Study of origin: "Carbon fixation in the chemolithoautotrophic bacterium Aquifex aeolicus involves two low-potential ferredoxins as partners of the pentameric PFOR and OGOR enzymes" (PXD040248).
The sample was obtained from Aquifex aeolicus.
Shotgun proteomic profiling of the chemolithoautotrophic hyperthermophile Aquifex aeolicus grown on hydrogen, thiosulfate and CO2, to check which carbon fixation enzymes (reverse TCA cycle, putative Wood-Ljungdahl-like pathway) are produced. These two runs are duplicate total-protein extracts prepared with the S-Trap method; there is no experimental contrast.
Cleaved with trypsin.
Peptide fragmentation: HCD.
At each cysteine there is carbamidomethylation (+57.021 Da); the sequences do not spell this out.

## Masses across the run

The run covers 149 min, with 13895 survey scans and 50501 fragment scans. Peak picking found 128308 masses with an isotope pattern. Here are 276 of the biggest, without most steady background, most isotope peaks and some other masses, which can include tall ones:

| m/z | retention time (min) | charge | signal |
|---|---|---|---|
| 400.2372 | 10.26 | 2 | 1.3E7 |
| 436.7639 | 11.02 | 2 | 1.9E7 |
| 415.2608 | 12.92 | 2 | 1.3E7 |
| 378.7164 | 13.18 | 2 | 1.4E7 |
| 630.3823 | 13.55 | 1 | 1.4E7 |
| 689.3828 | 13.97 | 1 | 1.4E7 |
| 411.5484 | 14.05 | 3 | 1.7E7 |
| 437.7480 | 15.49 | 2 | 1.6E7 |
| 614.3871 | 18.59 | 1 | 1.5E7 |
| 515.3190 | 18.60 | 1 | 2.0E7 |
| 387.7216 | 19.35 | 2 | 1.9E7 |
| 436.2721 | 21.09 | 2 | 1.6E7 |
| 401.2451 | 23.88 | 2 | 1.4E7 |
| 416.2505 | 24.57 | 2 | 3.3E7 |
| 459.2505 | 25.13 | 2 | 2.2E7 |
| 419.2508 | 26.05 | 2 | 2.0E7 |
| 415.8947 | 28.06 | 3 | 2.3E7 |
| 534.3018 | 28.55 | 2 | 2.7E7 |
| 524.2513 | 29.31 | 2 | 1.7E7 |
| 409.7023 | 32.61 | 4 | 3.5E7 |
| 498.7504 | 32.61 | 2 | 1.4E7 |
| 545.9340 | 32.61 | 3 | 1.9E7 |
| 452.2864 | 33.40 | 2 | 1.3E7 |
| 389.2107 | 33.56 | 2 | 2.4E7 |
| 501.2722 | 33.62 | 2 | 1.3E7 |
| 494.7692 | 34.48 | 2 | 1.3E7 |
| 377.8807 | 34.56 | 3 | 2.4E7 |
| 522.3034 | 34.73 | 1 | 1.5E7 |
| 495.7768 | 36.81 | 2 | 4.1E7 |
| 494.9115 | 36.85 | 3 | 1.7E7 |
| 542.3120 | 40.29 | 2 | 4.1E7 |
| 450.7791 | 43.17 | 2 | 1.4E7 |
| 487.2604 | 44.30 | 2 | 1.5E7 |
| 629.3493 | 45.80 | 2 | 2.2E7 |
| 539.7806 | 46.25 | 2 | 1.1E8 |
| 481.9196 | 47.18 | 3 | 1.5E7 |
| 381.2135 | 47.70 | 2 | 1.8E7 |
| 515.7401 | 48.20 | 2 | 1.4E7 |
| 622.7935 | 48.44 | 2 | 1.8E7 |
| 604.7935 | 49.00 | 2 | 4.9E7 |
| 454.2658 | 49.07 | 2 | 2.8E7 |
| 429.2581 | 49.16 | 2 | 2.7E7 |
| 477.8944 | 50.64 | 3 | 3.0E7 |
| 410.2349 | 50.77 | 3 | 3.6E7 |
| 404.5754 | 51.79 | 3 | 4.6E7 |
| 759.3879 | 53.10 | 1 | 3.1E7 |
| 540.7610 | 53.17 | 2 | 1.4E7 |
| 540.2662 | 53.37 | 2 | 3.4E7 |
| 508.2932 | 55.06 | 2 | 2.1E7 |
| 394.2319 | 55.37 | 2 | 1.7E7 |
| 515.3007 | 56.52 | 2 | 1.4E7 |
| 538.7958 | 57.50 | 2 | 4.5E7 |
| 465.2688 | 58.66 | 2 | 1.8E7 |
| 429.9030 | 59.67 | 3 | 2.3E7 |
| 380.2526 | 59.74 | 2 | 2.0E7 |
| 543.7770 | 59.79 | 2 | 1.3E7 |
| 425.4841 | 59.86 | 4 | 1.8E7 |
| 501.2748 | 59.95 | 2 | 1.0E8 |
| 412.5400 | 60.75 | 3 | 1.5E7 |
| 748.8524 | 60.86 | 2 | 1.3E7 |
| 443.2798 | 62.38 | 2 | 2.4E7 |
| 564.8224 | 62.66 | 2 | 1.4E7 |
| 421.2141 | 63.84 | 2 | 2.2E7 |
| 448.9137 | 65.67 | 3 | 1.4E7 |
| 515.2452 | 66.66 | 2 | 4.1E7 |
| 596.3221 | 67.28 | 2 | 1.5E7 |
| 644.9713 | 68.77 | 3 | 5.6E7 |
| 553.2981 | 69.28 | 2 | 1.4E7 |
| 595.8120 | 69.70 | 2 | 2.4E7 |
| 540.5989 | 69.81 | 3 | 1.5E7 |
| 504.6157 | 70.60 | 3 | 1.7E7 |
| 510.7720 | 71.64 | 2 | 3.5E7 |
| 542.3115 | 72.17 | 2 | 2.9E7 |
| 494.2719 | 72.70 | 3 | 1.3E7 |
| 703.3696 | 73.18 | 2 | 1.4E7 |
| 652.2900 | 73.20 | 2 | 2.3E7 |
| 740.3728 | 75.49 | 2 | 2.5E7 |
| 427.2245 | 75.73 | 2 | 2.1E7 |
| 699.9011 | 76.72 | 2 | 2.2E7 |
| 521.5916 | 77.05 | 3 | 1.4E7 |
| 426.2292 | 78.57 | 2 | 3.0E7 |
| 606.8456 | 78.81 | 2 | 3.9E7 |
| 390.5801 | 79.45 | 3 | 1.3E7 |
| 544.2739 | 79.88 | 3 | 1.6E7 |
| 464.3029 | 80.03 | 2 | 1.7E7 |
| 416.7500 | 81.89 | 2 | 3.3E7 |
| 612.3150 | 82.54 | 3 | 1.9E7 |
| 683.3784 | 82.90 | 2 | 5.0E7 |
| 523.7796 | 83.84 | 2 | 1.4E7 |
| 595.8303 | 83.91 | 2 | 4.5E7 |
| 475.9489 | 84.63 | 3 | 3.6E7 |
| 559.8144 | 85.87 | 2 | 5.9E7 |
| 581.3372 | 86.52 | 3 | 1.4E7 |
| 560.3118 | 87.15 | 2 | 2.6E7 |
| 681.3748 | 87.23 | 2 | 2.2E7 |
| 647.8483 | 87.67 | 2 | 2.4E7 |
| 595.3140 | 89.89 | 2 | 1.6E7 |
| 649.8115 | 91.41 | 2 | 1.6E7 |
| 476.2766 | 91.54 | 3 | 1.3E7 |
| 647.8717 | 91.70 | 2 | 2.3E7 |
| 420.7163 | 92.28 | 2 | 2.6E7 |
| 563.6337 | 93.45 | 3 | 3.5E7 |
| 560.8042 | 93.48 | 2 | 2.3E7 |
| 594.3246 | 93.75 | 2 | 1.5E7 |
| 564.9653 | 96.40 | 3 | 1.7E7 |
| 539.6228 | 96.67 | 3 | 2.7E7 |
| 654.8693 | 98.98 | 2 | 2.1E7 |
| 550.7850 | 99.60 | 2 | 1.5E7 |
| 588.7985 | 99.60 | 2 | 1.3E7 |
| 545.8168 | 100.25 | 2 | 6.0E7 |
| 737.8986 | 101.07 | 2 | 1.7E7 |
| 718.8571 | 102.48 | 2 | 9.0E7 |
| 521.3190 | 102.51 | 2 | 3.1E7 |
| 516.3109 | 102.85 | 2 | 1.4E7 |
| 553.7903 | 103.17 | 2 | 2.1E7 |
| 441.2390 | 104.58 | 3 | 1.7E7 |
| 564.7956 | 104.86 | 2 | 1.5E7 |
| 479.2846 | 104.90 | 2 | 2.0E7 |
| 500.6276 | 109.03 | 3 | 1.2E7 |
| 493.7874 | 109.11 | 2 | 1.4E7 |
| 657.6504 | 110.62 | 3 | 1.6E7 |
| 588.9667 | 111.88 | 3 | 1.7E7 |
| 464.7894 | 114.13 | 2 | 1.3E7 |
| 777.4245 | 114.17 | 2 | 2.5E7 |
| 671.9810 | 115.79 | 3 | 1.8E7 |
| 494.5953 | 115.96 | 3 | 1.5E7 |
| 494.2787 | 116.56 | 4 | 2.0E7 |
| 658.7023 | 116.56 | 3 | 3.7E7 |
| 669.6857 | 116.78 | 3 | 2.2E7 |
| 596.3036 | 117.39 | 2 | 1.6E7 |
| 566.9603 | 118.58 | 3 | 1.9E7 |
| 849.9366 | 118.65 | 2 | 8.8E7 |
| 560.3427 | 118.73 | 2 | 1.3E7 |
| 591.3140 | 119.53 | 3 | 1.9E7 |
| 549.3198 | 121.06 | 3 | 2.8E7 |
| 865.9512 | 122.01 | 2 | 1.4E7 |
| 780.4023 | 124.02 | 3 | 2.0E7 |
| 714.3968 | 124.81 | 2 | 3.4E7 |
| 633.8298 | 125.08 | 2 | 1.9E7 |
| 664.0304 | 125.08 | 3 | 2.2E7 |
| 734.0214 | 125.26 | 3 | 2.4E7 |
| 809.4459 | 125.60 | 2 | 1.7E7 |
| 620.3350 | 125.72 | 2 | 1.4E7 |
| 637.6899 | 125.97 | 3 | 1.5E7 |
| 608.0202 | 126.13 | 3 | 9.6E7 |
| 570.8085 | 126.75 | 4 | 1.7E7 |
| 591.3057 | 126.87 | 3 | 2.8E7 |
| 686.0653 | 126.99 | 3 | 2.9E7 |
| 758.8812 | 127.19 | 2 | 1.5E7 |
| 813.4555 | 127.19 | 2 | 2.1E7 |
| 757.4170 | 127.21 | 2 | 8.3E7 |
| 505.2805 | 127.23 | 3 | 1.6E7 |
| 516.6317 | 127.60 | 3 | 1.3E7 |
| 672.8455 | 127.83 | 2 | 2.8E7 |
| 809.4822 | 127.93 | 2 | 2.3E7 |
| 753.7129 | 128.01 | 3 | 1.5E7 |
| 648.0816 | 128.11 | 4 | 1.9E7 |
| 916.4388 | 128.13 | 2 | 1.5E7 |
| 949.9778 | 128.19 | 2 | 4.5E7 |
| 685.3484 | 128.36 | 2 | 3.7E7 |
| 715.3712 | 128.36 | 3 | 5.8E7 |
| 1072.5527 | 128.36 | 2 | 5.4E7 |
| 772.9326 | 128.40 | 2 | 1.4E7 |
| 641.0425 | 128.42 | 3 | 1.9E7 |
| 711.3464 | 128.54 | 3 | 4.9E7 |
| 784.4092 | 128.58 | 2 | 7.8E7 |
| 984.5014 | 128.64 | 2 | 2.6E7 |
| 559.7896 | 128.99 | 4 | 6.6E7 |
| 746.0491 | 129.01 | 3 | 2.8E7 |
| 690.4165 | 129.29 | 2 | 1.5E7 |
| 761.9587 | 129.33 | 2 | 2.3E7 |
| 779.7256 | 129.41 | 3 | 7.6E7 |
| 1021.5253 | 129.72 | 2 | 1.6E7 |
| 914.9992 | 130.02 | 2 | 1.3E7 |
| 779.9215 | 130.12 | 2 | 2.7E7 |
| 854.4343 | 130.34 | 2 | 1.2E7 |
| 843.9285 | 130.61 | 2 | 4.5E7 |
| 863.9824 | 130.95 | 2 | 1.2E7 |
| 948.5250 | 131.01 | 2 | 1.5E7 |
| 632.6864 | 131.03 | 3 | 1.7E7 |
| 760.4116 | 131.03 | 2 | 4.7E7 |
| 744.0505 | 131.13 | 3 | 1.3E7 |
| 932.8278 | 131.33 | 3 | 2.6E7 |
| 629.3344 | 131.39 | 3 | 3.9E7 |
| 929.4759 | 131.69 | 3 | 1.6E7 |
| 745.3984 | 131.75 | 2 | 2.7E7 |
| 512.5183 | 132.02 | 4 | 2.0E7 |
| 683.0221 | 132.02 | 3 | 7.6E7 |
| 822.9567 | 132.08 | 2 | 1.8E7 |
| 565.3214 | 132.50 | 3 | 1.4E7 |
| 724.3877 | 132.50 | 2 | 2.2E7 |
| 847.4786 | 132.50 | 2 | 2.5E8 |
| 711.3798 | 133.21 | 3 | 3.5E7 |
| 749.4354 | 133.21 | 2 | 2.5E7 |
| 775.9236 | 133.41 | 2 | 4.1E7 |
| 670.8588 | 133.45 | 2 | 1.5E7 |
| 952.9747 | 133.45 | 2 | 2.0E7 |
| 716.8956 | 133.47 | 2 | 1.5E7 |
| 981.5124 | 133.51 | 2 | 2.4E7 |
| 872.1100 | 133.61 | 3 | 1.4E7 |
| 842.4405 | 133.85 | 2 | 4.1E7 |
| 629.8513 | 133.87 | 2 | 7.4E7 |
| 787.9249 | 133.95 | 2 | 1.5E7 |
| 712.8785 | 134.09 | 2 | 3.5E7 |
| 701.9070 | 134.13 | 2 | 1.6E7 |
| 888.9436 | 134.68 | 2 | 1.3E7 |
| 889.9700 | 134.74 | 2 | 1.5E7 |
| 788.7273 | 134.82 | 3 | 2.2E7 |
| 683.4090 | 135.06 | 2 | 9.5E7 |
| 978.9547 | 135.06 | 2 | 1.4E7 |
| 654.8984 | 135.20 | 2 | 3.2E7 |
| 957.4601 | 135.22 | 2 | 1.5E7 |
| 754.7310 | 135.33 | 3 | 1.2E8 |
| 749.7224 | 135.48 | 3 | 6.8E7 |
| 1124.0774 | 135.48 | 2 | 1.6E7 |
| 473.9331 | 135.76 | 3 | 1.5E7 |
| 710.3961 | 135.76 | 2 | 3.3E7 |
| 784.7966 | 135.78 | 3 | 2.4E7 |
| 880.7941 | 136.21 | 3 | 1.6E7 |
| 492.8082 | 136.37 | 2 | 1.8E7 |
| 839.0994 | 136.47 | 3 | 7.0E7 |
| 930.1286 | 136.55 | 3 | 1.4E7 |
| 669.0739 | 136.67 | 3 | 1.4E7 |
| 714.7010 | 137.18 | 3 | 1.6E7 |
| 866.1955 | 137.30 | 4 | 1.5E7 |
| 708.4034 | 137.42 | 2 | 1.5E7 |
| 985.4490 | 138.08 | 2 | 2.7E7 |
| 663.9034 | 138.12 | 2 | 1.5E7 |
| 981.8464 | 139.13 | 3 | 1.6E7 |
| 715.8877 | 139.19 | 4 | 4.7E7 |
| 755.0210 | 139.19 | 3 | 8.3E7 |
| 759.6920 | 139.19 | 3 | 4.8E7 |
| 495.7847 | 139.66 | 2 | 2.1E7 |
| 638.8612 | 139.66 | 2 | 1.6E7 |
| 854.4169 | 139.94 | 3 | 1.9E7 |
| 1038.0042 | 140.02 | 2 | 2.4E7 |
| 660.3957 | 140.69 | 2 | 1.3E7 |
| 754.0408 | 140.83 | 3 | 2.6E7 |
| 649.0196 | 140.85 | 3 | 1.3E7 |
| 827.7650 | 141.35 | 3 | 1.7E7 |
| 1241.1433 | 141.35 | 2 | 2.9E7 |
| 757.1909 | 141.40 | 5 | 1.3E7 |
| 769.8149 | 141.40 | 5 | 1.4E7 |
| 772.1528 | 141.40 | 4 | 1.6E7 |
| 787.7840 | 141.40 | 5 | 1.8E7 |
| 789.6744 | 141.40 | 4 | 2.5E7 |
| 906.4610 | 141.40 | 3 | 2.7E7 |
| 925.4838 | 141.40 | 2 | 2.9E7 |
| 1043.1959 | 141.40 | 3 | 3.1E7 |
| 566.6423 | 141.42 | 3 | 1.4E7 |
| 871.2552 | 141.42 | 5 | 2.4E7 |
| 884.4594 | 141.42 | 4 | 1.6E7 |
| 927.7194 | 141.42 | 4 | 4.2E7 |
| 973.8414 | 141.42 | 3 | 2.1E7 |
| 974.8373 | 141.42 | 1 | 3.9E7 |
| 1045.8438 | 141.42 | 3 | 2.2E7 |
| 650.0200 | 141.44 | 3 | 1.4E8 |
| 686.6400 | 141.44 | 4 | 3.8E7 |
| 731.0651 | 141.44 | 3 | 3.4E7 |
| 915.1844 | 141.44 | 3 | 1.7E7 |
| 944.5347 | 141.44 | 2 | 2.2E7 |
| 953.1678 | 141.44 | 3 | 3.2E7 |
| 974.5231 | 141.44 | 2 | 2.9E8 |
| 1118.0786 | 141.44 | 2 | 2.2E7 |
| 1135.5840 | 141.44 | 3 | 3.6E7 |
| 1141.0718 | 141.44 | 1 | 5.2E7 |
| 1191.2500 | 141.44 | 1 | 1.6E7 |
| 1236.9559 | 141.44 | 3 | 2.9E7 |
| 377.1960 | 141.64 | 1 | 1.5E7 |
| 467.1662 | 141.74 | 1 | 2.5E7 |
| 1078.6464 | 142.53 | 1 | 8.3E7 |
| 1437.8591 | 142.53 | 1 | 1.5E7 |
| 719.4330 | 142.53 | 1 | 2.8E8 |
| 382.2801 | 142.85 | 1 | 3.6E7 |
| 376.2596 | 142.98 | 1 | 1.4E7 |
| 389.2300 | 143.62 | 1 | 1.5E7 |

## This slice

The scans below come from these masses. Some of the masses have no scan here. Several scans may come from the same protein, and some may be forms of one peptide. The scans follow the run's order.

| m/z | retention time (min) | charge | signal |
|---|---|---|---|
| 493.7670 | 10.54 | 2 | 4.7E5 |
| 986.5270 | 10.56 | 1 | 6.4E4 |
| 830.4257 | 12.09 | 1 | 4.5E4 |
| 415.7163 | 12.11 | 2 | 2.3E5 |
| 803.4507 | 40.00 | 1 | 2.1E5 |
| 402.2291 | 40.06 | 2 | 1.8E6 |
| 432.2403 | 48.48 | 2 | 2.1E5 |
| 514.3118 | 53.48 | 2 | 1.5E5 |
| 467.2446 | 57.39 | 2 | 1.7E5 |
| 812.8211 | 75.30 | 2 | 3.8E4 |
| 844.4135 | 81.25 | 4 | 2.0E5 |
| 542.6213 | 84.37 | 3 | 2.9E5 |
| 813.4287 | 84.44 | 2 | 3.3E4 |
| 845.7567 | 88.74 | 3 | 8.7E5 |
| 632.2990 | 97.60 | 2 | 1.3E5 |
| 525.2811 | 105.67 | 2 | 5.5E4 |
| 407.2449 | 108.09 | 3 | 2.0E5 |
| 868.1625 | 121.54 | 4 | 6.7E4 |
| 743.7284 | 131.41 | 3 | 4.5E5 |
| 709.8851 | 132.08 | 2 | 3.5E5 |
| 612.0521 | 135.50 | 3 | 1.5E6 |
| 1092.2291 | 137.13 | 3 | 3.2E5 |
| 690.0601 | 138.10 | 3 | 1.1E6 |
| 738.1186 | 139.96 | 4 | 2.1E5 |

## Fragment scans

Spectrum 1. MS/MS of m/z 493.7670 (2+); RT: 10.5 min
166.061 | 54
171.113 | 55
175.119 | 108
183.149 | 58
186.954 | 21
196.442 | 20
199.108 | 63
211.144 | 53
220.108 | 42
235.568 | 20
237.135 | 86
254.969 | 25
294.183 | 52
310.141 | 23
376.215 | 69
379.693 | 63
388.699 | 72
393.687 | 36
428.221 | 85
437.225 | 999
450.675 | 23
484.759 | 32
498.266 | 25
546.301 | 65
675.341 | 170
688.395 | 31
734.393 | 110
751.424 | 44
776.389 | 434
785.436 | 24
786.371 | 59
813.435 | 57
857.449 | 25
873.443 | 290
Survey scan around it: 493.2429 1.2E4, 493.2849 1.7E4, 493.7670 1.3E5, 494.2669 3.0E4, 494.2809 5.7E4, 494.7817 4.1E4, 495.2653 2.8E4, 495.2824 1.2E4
Possible peptides:
1. IPTEENKR [99%]
Protein: Probable 2,3-bisphosphoglycerate-independent phosphoglycerate mutase (apgM, O66820)
Assigned peaks: 437.225 is y7²⁺, 776.389 is y6, 873.443 is y7, 675.341 is y5, 175.119 is y1, 428.221 is y7-H2O²⁺, 388.699 is y6²⁺, 546.301 is y4, 199.108 is int PT, 379.693 is y6-H2O²⁺, 183.149 is a2, 171.113 is int PT-CO, 211.144 is b2, 294.183 is b3-H2O, 484.759 is parent-H2O²⁺

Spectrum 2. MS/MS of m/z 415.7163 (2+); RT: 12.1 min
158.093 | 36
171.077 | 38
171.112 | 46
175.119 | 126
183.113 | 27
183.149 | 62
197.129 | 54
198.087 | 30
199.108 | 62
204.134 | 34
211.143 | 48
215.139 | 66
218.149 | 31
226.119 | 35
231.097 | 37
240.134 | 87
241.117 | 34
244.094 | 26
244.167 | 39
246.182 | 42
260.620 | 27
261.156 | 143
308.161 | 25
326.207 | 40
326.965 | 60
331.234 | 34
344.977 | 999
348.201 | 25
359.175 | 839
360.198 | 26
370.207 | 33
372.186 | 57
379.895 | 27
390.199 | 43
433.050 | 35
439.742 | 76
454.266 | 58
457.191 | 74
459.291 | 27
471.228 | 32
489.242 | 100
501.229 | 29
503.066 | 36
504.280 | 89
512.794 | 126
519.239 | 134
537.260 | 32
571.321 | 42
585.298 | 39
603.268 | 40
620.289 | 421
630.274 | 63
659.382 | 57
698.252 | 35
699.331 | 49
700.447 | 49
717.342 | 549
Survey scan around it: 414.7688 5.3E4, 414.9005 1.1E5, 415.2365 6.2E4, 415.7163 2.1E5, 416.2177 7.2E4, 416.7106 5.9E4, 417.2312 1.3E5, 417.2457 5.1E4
Against scan 1, the neutral mass is about 156.10 Da lighter. The peaks in common include that scan's b2. Moved by the same mass, divided by the ion's charge: scan 1's y4 to 390.199 (y3 here), y5 to 519.239 (y4 here), y6 to 620.289 (y5 here), y7 to 717.342 (y6 here), y7²⁺ to 359.175 (y6²⁺ here).
Possible peptides:
1. IPTEENK [99%]
Protein: Probable 2,3-bisphosphoglycerate-independent phosphoglycerate mutase (apgM, O66820)
Assigned peaks: 359.175 is y6²⁺, 717.342 is y6, 620.289 is y5, 261.156 is y2, 519.239 is y4, 457.191 is int PTEE, 183.149 is a2, 199.108 is int PT, 372.186 is y3-H2O, 699.331 is y6-H2O, 211.143 is b2, 171.112 is int PT-CO, 390.199 is y3, 603.268 is y5-NH3, 231.097 is int TE, 501.229 is y4-H2O, 244.094 is int EN

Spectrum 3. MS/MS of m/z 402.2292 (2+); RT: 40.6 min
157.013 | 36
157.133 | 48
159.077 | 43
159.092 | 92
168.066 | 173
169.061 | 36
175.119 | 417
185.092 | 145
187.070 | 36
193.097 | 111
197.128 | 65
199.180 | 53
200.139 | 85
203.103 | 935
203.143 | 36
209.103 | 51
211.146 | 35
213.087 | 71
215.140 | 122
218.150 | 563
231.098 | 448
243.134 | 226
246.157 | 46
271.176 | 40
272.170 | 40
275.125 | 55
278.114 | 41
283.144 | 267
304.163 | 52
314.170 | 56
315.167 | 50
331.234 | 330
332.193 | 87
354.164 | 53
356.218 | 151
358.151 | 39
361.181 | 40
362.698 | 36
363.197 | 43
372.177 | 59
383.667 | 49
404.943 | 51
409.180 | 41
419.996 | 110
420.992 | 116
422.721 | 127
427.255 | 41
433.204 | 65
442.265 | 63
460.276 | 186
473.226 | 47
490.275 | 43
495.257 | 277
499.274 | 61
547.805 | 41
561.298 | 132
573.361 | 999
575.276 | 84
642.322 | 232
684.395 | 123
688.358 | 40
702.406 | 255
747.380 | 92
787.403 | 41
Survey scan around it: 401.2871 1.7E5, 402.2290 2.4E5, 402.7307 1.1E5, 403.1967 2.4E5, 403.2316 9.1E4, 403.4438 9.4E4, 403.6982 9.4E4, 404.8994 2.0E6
Possible peptides:
1. TELELAK [99%]
Protein: Probable 2,3-bisphosphoglycerate-independent phosphoglycerate mutase (apgM, O66820)
Assigned peaks: 573.361 is y5, 203.103 is a2, 218.150 is y2, 231.098 is b2, 331.234 is y3, 702.406 is y6, 243.134 is int EL, 460.276 is y4, 356.218 is int LEL, 684.395 is y6-H2O, 215.140 is int EL-CO, 200.139 is y2-H2O, 213.087 is b2-H2O, 442.265 is y4-H2O, 372.177 is int ELE, 314.170 is int ELA, 354.164 is int ELE-H2O, 473.226 is b4, 427.255 is int LELA

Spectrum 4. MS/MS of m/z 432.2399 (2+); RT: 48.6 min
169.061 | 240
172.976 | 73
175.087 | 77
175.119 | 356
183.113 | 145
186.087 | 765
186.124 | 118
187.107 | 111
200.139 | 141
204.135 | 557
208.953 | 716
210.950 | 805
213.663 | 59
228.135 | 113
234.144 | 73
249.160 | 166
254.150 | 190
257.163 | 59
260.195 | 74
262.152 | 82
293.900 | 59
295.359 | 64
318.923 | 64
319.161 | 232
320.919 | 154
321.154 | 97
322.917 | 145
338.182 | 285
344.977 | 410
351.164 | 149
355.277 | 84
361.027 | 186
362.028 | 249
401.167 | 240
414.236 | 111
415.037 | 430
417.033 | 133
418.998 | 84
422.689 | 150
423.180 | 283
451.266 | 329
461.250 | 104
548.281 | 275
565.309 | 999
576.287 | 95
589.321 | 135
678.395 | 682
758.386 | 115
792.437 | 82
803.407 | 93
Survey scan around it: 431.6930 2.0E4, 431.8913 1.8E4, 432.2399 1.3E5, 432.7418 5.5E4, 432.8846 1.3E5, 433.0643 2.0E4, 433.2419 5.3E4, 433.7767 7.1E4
Possible peptides:
1. ANINLYR [99%]
Protein: Outer membrane protein c (oprC, O66812)
Assigned peaks: 565.309 is y4, 186.087 is b2, 678.395 is y5, 175.119 is y1, 451.266 is y3, 338.182 is y2, 548.281 is y4-NH3, 169.061 is b2-NH3, 321.154 is y2-NH3, 792.437 is y6

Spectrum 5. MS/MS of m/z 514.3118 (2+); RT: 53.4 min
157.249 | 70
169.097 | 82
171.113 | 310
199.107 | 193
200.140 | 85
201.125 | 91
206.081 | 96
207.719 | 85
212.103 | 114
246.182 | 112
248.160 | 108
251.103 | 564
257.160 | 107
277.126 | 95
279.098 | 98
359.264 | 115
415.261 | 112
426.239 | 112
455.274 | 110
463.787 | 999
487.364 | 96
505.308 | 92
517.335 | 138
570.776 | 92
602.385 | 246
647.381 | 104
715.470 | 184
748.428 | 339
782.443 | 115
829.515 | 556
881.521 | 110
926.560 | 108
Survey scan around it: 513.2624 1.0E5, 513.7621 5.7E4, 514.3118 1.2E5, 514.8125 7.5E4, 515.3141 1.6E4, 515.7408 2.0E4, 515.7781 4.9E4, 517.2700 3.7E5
Possible peptides:
1. TPNLDKLVK [99%]
Protein: Probable 2,3-bisphosphoglycerate-independent phosphoglycerate mutase (apgM, O66820)
Assigned peaks: 463.787 is y8²⁺, 829.515 is y7, 171.113 is a2, 602.385 is y5, 199.107 is b2, 715.470 is y6, 782.443 is b7, 359.264 is y3, 212.103 is int PN, 415.261 is y7²⁺, 246.182 is y2, 426.239 is b4, 881.521 is b8, 455.274 is y8-NH3²⁺, 926.560 is y8, 487.364 is y4, 505.308 is parent-H2O²⁺

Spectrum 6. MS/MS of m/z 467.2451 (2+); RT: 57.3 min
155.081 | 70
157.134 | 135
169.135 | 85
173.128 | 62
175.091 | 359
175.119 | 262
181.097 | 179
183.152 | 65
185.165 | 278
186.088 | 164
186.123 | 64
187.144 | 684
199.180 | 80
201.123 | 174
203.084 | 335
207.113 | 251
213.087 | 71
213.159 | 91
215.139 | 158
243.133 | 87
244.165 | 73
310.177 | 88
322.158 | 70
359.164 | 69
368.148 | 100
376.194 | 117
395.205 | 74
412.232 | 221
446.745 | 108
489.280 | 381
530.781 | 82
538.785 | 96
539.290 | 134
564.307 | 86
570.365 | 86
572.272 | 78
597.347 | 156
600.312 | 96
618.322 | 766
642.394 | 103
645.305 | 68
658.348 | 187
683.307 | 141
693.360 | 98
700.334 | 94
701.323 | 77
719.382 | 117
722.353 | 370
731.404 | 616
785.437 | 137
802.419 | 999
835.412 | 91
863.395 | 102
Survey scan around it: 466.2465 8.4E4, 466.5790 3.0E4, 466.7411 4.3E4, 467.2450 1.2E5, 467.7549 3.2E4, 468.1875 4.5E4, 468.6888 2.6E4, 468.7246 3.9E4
Possible peptides:
1. MAIELNSR [99%]
Protein: GYD domain-containing protein (ENJ61_07840, A0A7C5QFG6)
Assigned peaks: 618.322 is y5, 731.404 is y6, 489.280 is y4, 175.091 is a2, 203.084 is b2, 175.119 is y1, 376.194 is y3, 600.312 is y5-H2O, 359.164 is y3-NH3

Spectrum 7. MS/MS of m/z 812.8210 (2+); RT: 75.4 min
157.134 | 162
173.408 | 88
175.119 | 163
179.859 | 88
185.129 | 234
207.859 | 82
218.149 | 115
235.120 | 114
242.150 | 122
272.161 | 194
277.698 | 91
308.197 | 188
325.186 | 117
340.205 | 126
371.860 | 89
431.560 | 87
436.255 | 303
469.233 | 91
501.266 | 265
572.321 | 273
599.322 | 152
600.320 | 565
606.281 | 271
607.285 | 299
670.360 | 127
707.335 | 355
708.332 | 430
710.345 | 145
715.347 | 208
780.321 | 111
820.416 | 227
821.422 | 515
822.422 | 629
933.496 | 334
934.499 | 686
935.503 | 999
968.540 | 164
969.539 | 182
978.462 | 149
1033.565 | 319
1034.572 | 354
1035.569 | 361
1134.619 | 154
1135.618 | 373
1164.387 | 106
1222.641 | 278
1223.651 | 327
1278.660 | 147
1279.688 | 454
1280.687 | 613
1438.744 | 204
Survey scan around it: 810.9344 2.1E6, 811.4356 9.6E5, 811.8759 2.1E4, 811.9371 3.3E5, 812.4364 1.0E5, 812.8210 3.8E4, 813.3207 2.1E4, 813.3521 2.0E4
Possible peptides: no confident match

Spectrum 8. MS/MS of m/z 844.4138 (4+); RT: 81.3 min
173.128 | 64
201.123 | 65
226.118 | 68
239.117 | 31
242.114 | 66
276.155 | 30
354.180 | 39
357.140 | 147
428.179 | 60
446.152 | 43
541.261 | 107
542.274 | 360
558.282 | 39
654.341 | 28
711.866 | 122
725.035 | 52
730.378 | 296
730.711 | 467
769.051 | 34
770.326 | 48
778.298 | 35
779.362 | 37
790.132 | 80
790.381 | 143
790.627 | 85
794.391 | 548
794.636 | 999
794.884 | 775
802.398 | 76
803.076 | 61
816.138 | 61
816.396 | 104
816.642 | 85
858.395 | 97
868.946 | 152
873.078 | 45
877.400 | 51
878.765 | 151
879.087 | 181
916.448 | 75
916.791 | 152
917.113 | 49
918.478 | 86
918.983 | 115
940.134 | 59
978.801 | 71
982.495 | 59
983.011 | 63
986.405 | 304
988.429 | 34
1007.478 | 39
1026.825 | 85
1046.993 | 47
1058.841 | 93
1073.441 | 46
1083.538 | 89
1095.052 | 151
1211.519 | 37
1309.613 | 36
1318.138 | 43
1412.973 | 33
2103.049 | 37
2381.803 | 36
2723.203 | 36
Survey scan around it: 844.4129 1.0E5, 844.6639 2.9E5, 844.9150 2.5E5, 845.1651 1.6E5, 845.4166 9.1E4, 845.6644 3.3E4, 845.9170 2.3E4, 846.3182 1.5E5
Possible peptides:
1. LSPGSDAINDTDPQQVGKEPLEPKGENPNAEK [90%]
Protein: Probable 2,3-bisphosphoglycerate-independent phosphoglycerate mutase (apgM, O66820)
Assigned peaks: 730.711 is y20³⁺ M+1, 542.274 is y10²⁺, 730.378 is y20³⁺, 916.791 is y25³⁺ M+1, 868.946 is y16²⁺, 1095.052 is y20²⁺, 878.765 is y24³⁺, 357.140 is int PGSD, 711.866 is y13²⁺, 918.983 is y17²⁺ M+1, 541.261 is y5-NH3, 816.396 is y31⁴⁺ M+1, 858.395 is y8, 1058.841 is y30³⁺, 1083.538 is y10, 918.478 is y17²⁺, 816.642 is y31⁴⁺ M+2, 802.398 is y22³⁺, 916.448 is y25³⁺, 242.114 is int SPG, 201.123 is b2, 173.128 is a2, 816.138 is y31⁴⁺, 428.179 is int PGSDA, 940.134 is y26³⁺, 982.495 is y18²⁺, 446.152 is int NDTD, 1007.478 is y28³⁺, 558.282 is y5, 276.155 is y2, 654.341 is y12-H2O²⁺

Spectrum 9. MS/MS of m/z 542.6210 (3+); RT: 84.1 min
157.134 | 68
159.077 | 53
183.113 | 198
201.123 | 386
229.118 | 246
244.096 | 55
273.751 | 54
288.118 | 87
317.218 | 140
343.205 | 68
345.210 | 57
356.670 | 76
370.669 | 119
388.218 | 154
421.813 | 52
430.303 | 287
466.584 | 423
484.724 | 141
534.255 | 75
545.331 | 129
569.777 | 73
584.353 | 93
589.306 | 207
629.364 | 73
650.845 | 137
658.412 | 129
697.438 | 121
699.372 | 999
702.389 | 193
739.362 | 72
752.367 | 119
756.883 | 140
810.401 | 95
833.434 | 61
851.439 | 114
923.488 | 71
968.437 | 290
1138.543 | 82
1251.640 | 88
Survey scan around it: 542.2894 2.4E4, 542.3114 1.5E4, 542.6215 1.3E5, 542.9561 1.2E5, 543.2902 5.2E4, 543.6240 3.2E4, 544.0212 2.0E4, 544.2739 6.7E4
Possible peptides:
1. LDPERNNELDLGIK [99%]
Protein: Outer membrane protein c (oprC, O66812)
Assigned peaks: 699.372 is y12²⁺, 466.584 is y12³⁺, 201.123 is a2, 968.437 is b8, 430.303 is y4, 229.118 is b2, 484.724 is b8²⁺, 317.218 is y3, 756.883 is y13²⁺, 650.845 is y11²⁺, 545.331 is y5, 658.412 is y6

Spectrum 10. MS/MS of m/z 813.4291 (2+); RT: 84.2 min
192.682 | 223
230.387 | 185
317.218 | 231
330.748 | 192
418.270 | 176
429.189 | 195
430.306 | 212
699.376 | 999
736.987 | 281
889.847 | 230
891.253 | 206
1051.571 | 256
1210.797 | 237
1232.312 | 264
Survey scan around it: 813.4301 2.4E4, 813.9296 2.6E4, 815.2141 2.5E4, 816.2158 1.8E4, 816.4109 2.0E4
Same neutral mass as scan 9, at another charge and at about the same time. The peaks in common include that scan's y3, y4 and y12²⁺.
Possible peptides:
1. LDPERNNELDLGIK [60%]
Protein: Outer membrane protein c (oprC, O66812), if the peptide is right
Assigned peaks: 699.376 is y12²⁺, 317.218 is y3, 430.306 is y4

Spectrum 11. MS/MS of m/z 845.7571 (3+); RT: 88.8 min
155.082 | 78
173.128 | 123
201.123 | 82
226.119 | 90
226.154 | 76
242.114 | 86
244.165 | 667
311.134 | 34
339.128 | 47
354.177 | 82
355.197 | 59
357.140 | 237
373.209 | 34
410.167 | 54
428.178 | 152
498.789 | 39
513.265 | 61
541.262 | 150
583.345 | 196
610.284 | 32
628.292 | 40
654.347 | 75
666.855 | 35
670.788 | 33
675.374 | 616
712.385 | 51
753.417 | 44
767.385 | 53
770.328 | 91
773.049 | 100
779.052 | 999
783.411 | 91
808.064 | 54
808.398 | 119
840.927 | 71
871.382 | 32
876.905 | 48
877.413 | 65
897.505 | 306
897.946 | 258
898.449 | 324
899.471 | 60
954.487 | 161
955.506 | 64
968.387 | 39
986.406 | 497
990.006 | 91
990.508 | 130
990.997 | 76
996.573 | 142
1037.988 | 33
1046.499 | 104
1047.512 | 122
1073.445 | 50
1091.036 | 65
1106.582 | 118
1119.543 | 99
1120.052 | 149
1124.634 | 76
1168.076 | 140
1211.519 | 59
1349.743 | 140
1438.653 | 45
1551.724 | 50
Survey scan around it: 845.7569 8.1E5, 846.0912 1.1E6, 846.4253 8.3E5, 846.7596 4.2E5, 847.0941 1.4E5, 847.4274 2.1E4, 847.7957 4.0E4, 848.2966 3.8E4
Against scan 8, the neutral mass is about 839.38 Da lighter. Shared peaks include that scan's b2. Shifted by that mass, divided by the ion's charge: scan 8's y10 to 244.165 (y2 here), y17²⁺ to 498.789 (y9²⁺ here), y20²⁺ to 675.374 (y12²⁺ here), y30³⁺ to 779.052 (y22³⁺ here).
Possible peptides:
1. LSPGSDAINDTDPQQVGKEPLEPK [99%]
Protein: Probable 2,3-bisphosphoglycerate-independent phosphoglycerate mutase (apgM, O66820)
Assigned peaks: 779.052 is y22³⁺, 244.165 is y2, 675.374 is y12²⁺, 898.449 is y16²⁺ M+1, 897.505 is y8, 897.946 is y16²⁺, 357.140 is int PGSD, 583.345 is y5, 954.487 is y17²⁺, 428.178 is int PGSDA, 541.262 is int PGSDAI, 1120.052 is y21²⁺ M+1, 996.573 is y9, 1349.743 is y12, 1168.076 is y22²⁺, 990.508 is y18²⁺ M+1, 173.128 is a2, 1047.512 is y19²⁺, 808.398 is y23³⁺ M+1, 1119.543 is y21²⁺, 783.411 is y14²⁺, 990.006 is y18²⁺, 226.119 is int PQ, 242.114 is int SPG, 201.123 is b2, 354.177 is int PQQ, 155.082 is int PG, 1124.634 is y10, 226.154 is y2-H2O, 840.927 is y15²⁺, 1091.036 is y20²⁺, 355.197 is b4, 808.064 is y23³⁺, 712.385 is y6, 628.292 is b7, 498.789 is y9²⁺, 666.855 is y12-NH3²⁺, 373.209 is y3, 610.284 is b7-H2O

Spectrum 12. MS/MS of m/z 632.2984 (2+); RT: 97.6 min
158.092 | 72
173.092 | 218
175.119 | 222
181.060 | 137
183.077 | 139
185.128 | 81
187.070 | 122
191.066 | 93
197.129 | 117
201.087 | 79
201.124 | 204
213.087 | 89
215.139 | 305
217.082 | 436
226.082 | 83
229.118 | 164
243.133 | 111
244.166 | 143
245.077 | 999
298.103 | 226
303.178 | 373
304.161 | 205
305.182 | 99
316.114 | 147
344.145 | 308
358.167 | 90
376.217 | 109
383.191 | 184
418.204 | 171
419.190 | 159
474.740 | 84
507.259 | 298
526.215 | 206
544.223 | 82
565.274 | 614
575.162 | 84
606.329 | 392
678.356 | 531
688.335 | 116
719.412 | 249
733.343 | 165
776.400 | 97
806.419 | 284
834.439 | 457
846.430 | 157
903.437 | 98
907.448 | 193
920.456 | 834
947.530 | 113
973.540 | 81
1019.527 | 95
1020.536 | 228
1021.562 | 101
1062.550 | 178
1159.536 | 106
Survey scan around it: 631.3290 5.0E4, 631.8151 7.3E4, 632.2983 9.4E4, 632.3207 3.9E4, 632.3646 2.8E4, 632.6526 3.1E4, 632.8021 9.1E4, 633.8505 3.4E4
Possible peptides:
1. DEVNQLFDGAR [90%]
Protein: Outer membrane protein c (oprC, O66812)
Assigned peaks: 245.077 is b2, 920.456 is y8, 565.274 is y5, 678.356 is y6, 217.082 is a2, 303.178 is y3, 344.145 is b3, 806.419 is y7, 175.119 is y1, 201.124 is int EV-CO, 418.204 is y4, 229.118 is int EV, 903.437 is y8-NH3, 1019.527 is y9, 158.092 is y1-NH3
Apparently also in the isolation window: EADLDIVMAGTK [z=2] - 201.087 is b2, 305.182 is y3, 316.114 is b3, 376.217 is y4, 507.259 is y5, 544.223 is b5, 606.329 is y6, 719.412 is y7, 834.439 is y8, 1062.550 is y10

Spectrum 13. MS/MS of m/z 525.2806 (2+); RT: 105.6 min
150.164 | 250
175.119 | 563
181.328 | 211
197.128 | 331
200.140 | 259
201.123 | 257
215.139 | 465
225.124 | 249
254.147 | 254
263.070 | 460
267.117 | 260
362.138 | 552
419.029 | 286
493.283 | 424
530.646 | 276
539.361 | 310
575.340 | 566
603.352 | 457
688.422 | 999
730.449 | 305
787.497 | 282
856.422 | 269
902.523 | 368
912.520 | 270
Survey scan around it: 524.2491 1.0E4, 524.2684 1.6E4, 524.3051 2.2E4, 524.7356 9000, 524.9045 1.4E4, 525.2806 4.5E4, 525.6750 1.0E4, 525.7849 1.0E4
Possible peptides:
1. M[Oxidation]DVISELVK [99%]
Protein: Probable 2,3-bisphosphoglycerate-independent phosphoglycerate mutase (apgM, O66820)
Assigned peaks: 688.422 is y6, 575.340 is y5, 362.138 is b3, 263.070 is b2, 493.283 is parent-CH4SO²⁺, 902.523 is y8, 787.497 is y7

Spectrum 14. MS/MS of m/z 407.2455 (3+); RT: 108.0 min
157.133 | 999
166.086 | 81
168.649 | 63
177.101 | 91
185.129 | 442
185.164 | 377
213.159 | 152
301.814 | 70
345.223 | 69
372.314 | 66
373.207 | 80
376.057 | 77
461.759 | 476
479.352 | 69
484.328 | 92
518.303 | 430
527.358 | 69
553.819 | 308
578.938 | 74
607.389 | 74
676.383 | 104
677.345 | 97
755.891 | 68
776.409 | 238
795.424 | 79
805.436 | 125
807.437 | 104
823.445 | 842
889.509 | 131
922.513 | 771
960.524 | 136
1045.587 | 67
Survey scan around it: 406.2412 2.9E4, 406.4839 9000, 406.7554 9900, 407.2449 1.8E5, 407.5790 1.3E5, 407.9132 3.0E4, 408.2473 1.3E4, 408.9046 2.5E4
Possible peptides:
1. LAIVFRFPEK [99%]
Protein: Probable 2,3-bisphosphoglycerate-independent phosphoglycerate mutase (apgM, O66820)
Assigned peaks: 157.133 is a2, 823.445 is y6, 922.513 is y7, 461.759 is y7²⁺, 185.129 is b2, 518.303 is y8²⁺, 185.164 is int IV-CO, 553.819 is y9²⁺, 213.159 is int IV, 805.436 is y6-H2O, 676.383 is y5, 373.207 is y3

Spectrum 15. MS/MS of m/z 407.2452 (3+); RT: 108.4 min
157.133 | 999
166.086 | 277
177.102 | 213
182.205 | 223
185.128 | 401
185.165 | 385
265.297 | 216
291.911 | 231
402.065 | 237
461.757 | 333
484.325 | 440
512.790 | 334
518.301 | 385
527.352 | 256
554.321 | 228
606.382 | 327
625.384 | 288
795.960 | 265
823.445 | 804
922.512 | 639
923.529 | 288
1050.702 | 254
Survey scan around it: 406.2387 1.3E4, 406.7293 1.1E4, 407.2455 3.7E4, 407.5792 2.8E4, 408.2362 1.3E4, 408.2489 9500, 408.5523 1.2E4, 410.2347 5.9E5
Same precursor as scan 14 and at about the same time. The peaks in common include scan 14's b2, y6, y7, y7²⁺ and y8²⁺.
Possible peptides:
1. LAIVFRFPEK [90%]
Protein: Probable 2,3-bisphosphoglycerate-independent phosphoglycerate mutase (apgM, O66820)
Assigned peaks: 157.133 is a2, 823.445 is y6, 922.512 is y7, 185.128 is b2, 518.301 is y8²⁺, 461.757 is y7²⁺

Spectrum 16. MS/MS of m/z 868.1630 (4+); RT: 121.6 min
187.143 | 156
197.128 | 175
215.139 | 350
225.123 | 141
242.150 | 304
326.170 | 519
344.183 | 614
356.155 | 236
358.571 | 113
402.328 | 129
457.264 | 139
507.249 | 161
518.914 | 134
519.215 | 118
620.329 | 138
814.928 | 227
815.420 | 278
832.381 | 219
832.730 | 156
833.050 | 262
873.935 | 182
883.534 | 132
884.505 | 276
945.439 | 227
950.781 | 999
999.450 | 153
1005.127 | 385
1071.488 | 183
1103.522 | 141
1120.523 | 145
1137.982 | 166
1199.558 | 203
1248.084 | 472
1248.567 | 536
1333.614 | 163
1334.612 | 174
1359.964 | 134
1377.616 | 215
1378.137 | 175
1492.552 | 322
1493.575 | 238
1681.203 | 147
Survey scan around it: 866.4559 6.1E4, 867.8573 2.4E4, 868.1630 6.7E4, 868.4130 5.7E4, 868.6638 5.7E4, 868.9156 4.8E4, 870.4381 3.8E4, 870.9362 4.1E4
Possible peptides:
1. ITEIYPSGNPSAYSQDERDSTAFNIHTAWAK [90%]
Protein: Outer membrane protein c (oprC, O66812)
Assigned peaks: 950.781 is y26³⁺, 344.183 is b3, 326.170 is b3-H2O, 1248.084 is y22²⁺, 1005.127 is y27³⁺, 215.139 is b2, 356.155 is int PSGN, 832.381 is y22³⁺, 1199.558 is y21²⁺, 873.935 is y15²⁺, 197.128 is b2-H2O, 1333.614 is y24²⁺, 507.249 is int TEIY, 187.143 is a2, 1120.523 is y19²⁺, 457.264 is b4, 620.329 is b5

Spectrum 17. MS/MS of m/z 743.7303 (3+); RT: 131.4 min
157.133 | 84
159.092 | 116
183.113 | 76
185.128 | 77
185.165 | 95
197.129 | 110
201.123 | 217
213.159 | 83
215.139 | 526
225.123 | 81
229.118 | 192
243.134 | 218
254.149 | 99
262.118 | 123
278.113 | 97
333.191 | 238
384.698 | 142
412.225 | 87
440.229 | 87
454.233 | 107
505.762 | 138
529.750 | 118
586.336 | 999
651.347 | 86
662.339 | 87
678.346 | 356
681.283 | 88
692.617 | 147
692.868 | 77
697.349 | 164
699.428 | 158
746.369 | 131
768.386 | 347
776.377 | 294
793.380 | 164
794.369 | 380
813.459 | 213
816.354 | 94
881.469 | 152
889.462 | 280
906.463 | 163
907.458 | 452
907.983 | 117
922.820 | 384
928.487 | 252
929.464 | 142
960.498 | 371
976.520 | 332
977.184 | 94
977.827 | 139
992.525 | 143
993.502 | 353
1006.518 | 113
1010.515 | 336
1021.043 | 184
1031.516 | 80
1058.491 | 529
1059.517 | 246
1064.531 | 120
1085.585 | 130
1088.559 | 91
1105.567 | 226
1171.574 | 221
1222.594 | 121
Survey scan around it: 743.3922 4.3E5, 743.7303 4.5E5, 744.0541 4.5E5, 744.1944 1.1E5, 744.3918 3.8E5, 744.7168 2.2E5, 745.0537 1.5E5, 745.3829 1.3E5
Possible peptides:
1. ELPAKDVGEALEYNIPGVWK as its M+1 isotope [90%]
Protein: Outer membrane protein c (oprC, O66812)
Assigned peaks: 586.336 is y5, 215.139 is a2, 993.502 is y18²⁺, 1010.515 is b10, 976.520 is y8, 333.191 is y2, 1105.567 is y9, 243.134 is b2, 813.459 is y7, 699.428 is y6, 505.762 is b10²⁺, 159.092 is immonium W, 254.149 is int PGV, 1088.559 is y9-NH3, 440.229 is int PGVW, 225.123 is b2-H2O

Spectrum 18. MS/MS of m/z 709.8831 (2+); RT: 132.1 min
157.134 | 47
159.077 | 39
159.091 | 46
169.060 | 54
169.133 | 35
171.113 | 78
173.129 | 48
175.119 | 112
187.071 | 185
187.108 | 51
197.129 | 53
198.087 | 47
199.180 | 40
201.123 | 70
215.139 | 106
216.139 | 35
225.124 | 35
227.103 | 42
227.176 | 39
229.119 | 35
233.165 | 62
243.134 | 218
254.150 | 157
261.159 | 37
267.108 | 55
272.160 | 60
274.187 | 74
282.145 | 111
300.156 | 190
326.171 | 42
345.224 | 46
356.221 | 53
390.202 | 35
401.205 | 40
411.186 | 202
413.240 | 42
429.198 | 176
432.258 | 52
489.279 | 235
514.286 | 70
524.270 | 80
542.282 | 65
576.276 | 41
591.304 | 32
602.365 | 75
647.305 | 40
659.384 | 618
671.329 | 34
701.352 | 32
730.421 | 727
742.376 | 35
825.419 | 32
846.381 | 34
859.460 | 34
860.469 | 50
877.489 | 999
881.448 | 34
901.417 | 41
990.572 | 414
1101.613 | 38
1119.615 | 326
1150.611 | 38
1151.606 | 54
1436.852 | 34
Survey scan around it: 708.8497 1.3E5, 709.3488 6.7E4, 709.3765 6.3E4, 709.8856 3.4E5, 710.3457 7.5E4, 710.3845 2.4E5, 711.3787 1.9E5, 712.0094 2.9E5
Possible peptides:
1. EGIELFAGLGSAVR [99%]
Protein: Outer membrane protein c (oprC, O66812)
Assigned peaks: 877.489 is y9, 730.421 is y8, 659.384 is y7, 990.572 is y10, 1119.615 is y11, 489.279 is y5, 243.134 is int IE, 411.186 is b4-H2O, 300.156 is b3, 187.071 is b2, 429.198 is b4, 175.119 is y1, 282.145 is b3-H2O, 215.139 is int IE-CO, 524.270 is b5-H2O, 171.113 is int GI, 602.365 is y6, 274.187 is y2, 514.286 is a5, 542.282 is b5, 233.165 is int LF-CO, 272.160 is a3, 169.060 is b2-H2O, 356.221 is int IEL, 432.258 is y4, 860.469 is y9-NH3, 345.224 is y3, 413.240 is int GIEL, 401.205 is a4, 159.077 is a2, 1101.613 is y11-H2O, 261.159 is int LF, 742.376 is b7-H2O, 390.202 is int ELF, 225.124 is int IE-H2O

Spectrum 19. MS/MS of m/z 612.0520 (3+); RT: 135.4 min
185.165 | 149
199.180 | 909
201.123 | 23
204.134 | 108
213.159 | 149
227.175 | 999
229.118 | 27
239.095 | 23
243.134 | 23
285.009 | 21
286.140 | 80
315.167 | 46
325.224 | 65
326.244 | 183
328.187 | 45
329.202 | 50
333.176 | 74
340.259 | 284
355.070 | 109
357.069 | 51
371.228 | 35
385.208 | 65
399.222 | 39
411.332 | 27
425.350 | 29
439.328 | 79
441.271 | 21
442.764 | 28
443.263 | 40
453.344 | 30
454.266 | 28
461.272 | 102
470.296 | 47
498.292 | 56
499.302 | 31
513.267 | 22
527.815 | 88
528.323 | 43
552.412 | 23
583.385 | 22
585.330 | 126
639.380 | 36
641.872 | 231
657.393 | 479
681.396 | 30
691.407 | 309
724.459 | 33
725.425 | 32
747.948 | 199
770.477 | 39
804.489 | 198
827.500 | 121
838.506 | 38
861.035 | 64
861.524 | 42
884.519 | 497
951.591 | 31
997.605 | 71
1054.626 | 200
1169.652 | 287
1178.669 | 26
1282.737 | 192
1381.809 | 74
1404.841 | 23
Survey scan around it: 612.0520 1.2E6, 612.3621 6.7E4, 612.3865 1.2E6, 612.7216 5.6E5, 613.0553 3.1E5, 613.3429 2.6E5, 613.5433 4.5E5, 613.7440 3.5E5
Possible peptides:
1. ILLIVLDGLGGLPVKEGK [99%]
Protein: Probable 2,3-bisphosphoglycerate-independent phosphoglycerate mutase (apgM, O66820)
Assigned peaks: 227.175 is b2, 199.180 is a2, 884.519 is y9, 657.393 is y6, 691.407 is y14²⁺, 1169.652 is y12, 340.259 is b3, 641.872 is y13²⁺, 1054.626 is y11, 747.948 is y15²⁺, 804.489 is y16²⁺, 1282.737 is y13, 326.244 is int LIV, 185.165 is int IV-CO, 213.159 is int IV, 585.330 is y12²⁺, 827.500 is y8, 204.134 is y2, 461.272 is y4, 527.815 is y11²⁺, 286.140 is int LDG, 439.328 is int LLIV, 1381.809 is y14, 333.176 is y3, 997.605 is y10, 325.224 is int PVK, 385.208 is int VLDG, 861.035 is y17²⁺, 329.202 is y6²⁺, 315.167 is y3-H2O, 328.187 is int VLD, 443.263 is y4-H2O, 770.477 is y7, 399.222 is int LDGL, 639.380 is y6-H2O, 499.302 is y10²⁺, 453.344 is b4, 425.350 is a4, 442.764 is y9²⁺, 454.266 is int PVKE, 229.118 is int LD, 201.123 is int LD-CO, 552.412 is b5, 441.271 is int IVLD

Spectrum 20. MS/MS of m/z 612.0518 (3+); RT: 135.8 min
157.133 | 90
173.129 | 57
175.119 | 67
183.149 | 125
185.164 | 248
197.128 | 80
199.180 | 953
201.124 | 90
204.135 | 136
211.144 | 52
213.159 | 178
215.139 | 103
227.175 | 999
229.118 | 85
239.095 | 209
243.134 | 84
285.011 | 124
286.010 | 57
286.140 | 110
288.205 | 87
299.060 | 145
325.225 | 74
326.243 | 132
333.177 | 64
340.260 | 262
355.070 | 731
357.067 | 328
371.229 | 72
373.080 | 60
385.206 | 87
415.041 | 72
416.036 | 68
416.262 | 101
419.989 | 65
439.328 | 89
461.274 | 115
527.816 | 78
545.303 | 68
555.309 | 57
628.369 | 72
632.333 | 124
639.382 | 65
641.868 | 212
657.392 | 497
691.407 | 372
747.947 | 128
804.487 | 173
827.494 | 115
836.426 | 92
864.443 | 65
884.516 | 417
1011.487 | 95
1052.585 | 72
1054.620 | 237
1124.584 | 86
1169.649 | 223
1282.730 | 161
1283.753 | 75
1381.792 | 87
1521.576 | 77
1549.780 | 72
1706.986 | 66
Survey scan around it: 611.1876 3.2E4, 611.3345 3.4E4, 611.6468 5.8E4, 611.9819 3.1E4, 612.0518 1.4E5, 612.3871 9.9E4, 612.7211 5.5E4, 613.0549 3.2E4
The same precursor as scan 19 and at about the same time. Recurring here: that scan's y11²⁺, y12, y13, y13²⁺, y14, y14²⁺, y15²⁺ and y16²⁺.
Possible peptides:
1. ILLIVLDGLGGLPVKEGK [99%]
Protein: Probable 2,3-bisphosphoglycerate-independent phosphoglycerate mutase (apgM, O66820)
Assigned peaks: 227.175 is b2, 199.180 is a2, 657.392 is y6, 884.516 is y9, 691.407 is y14²⁺, 340.260 is b3, 185.164 is int IV-CO, 1054.620 is y11, 1169.649 is y12, 641.868 is y13²⁺, 213.159 is int IV, 804.487 is y16²⁺, 1282.730 is y13, 204.135 is y2, 326.243 is int LIV, 747.947 is y15²⁺, 183.149 is int LP-CO, 827.494 is y8, 461.274 is y4, 286.140 is int LDG, 201.124 is int LD-CO, 439.328 is int LLIV, 1381.792 is y14, 385.206 is int VLDG, 229.118 is int LD, 197.128 is int PV, 527.816 is y11²⁺, 325.225 is int PVK, 639.382 is y6-H2O, 333.177 is y3, 211.144 is int LP

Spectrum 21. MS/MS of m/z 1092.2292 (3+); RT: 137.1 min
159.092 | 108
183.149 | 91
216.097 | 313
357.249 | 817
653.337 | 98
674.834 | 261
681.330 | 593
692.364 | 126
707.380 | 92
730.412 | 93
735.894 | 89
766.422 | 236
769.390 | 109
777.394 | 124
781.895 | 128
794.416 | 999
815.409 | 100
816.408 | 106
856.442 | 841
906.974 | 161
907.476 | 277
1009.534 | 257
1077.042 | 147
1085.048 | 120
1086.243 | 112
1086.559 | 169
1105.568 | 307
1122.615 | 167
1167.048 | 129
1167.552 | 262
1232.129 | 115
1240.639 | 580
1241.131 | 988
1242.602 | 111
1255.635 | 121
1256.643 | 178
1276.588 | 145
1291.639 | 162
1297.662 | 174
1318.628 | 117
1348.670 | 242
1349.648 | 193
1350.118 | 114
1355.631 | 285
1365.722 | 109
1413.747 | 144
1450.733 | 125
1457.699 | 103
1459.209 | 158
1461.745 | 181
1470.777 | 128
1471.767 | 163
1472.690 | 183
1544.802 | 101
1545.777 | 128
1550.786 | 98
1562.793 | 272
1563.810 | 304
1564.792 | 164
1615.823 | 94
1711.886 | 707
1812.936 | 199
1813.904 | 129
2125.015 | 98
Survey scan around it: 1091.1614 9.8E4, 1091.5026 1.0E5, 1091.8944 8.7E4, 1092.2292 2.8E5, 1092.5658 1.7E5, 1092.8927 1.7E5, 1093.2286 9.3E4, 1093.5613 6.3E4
Possible peptides:
1. NSATGLHIPVDWGITPGSGPGHLGLFGYDPIK as its M+1 isotope [90%]
Protein: Probable 2,3-bisphosphoglycerate-independent phosphoglycerate mutase (apgM, O66820)
Assigned peaks: 794.416 is b8, 1241.131 is y24²⁺ M+1, 856.442 is y17²⁺, 357.249 is y3, 1711.886 is y17, 681.330 is b7, 1240.639 is y24²⁺, 1105.568 is b11, 907.476 is y18²⁺ M+1, 1562.793 is b15, 674.834 is b13²⁺, 1009.534 is y9, 1348.670 is b13, 766.422 is a8, 1812.936 is y18, 1461.745 is b14, 1122.615 is y10, 1291.639 is b12, 906.974 is y18²⁺, 1459.209 is b29²⁺, 1413.747 is y13, 1545.777 is b15-NH3, 781.895 is b15²⁺, 1470.777 is y14, 692.364 is y6, 1450.733 is y28²⁺, 777.394 is b8-NH3, 1085.048 is y21²⁺, 1232.129 is y24-NH3²⁺, 1365.722 is y26²⁺, 159.092 is immonium W, 1544.802 is b15-H2O, 653.337 is a7, 707.380 is y13²⁺, 735.894 is y14²⁺

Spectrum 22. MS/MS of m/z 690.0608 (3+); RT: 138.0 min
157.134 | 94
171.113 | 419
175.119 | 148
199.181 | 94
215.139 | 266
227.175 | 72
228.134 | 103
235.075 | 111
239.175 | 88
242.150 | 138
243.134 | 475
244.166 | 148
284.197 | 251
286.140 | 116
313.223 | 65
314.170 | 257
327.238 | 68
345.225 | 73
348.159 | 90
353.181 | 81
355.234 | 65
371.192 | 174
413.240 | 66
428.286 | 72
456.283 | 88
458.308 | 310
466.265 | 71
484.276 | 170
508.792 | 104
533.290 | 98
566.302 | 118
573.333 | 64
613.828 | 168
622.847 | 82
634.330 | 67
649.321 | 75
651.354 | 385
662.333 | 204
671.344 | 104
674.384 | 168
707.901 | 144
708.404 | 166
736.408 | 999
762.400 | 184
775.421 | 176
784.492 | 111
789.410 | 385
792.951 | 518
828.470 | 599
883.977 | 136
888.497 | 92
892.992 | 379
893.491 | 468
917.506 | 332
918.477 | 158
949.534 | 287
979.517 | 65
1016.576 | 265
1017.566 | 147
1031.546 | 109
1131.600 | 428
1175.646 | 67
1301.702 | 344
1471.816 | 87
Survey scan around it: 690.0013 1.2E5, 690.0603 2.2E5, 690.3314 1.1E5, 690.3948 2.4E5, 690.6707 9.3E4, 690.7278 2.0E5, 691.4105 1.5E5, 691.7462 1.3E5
Possible peptides:
1. GILEALGLGIDVKDTDIAVR [99%]
Protein: Probable 2,3-bisphosphoglycerate-independent phosphoglycerate mutase (apgM, O66820)
Assigned peaks: 736.408 is y14²⁺, 828.470 is y16²⁺, 792.951 is y15²⁺, 243.134 is int LE, 893.491 is y17²⁺ M+1, 1131.600 is y10, 171.113 is b2, 651.354 is y12²⁺, 789.410 is y7, 892.992 is y17²⁺, 1301.702 is y12, 917.506 is y8, 458.308 is y4, 949.534 is y18²⁺, 215.139 is int LE-CO, 1016.576 is y9, 314.170 is int LEA, 284.197 is b3, 371.192 is int EALG, 484.276 is b5, 674.384 is y6, 708.404 is y13²⁺ M+1, 175.119 is y1, 707.901 is y13²⁺, 242.150 is int ALG, 566.302 is y10²⁺, 286.140 is int GID, 508.792 is y9²⁺, 228.134 is int GLG, 199.181 is int IL-CO, 456.283 is a5, 1471.816 is y14, 622.847 is y11²⁺, 345.225 is y3, 227.175 is int IL, 466.265 is b5-H2O, 413.240 is b4, 355.234 is int ALGL, 573.333 is y5

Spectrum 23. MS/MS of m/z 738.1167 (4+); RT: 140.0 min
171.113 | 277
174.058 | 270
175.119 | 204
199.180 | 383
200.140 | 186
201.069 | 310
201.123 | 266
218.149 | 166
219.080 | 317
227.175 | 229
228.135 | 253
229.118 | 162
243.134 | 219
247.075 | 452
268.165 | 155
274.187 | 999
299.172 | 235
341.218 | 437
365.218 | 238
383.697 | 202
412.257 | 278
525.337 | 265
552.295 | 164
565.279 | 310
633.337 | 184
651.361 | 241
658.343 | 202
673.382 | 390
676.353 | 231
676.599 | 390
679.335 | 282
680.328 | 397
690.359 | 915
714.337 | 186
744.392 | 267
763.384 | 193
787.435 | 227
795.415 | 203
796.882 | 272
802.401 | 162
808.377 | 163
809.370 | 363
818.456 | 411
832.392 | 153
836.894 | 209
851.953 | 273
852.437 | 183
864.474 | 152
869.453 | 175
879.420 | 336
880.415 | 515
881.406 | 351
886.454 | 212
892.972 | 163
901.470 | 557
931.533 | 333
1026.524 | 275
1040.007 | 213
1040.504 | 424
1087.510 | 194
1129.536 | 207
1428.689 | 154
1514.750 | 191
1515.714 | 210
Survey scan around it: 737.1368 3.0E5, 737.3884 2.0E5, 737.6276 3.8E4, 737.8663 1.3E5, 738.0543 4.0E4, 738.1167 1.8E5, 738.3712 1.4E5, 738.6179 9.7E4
Possible peptides:
1. MDPGIFHVDFSEVESVEVIKGPFDVR as its M+1 isotope [90%]
Protein: Outer membrane protein c (oprC, O66812)
Assigned peaks: 274.187 is y2, 690.359 is y6, 901.470 is y24³⁺, 247.075 is b2, 818.456 is y7, 673.382 is y12²⁺, 676.599 is y24⁴⁺ M+1, 879.420 is b8-H2O, 931.533 is y8, 219.080 is a2, 1026.524 is y18²⁺, 851.953 is y15²⁺, 651.361 is int PGIFHV, 676.353 is y24⁴⁺, 787.435 is y14²⁺, 886.454 is y16-H2O²⁺, 175.119 is y1, 763.384 is y20³⁺, 633.337 is y5, 552.295 is int PGIFH, 268.165 is int PGI

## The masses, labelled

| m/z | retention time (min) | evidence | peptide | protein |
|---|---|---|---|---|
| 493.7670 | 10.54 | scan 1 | IPTEENKR | apgM |
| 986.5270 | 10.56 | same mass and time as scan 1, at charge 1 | IPTEENKR | apgM |
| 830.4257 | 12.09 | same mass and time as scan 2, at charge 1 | IPTEENK | apgM |
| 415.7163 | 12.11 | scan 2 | IPTEENK | apgM |
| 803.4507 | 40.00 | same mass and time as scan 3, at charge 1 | TELELAK | apgM |
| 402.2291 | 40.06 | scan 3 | TELELAK | apgM |
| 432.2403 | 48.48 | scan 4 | ANINLYR | oprC |
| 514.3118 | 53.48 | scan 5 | TPNLDKLVK | apgM |
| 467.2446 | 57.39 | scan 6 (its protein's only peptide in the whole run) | MAIELNSR | GYD domain-containing protein (A0A7C5QFG6) (rests on one peptide) |
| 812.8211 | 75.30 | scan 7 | unlabelled | - |
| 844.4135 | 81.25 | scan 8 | LSPGSDAINDTDPQQVGKEPLEPKGENPNAEK | apgM |
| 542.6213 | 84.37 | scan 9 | LDPERNNELDLGIK | oprC |
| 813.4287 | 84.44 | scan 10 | LDPERNNELDLGIK (uncertain) | oprC, if the peptide is right |
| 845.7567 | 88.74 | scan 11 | LSPGSDAINDTDPQQVGKEPLEPK | apgM |
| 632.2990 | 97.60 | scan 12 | DEVNQLFDGAR | oprC |
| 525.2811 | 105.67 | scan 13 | M[Oxidation]DVISELVK | apgM |
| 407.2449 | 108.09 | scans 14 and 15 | LAIVFRFPEK | apgM |
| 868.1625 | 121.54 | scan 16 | ITEIYPSGNPSAYSQDERDSTAFNIHTAWAK | oprC |
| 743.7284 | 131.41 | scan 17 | ELPAKDVGEALEYNIPGVWK as its M+1 isotope | oprC |
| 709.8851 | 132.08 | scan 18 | EGIELFAGLGSAVR | oprC |
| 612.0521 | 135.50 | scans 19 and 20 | ILLIVLDGLGGLPVKEGK | apgM |
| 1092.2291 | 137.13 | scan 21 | NSATGLHIPVDWGITPGSGPGHLGLFGYDPIK as its M+1 isotope | apgM |
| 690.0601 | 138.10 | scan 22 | GILEALGLGIDVKDTDIAVR | apgM |
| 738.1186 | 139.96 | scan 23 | MDPGIFHVDFSEVESVEVIKGPFDVR as its M+1 isotope | oprC |

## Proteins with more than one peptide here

- Scans 1, 2, 3, 5, 8, 11, 13, 14, 15, 19, 20, 21 and 22: 11 peptides of Probable 2,3-bisphosphoglycerate-independent phosphoglycerate mutase (apgM, O66820). These scans cover residues 1-9, 15-80, 86-105, 128-135 and 162-203 of its 407 residues.
- Scans 4, 9, 12, 16, 17, 18 and 23: 7 peptides of Outer membrane protein c (oprC, O66812). These scans cover residues 40-59, 77-87, 96-121, 190-220, 392-398, 425-438 and 468-481 of its 680 residues. Scan 10 may belong here too.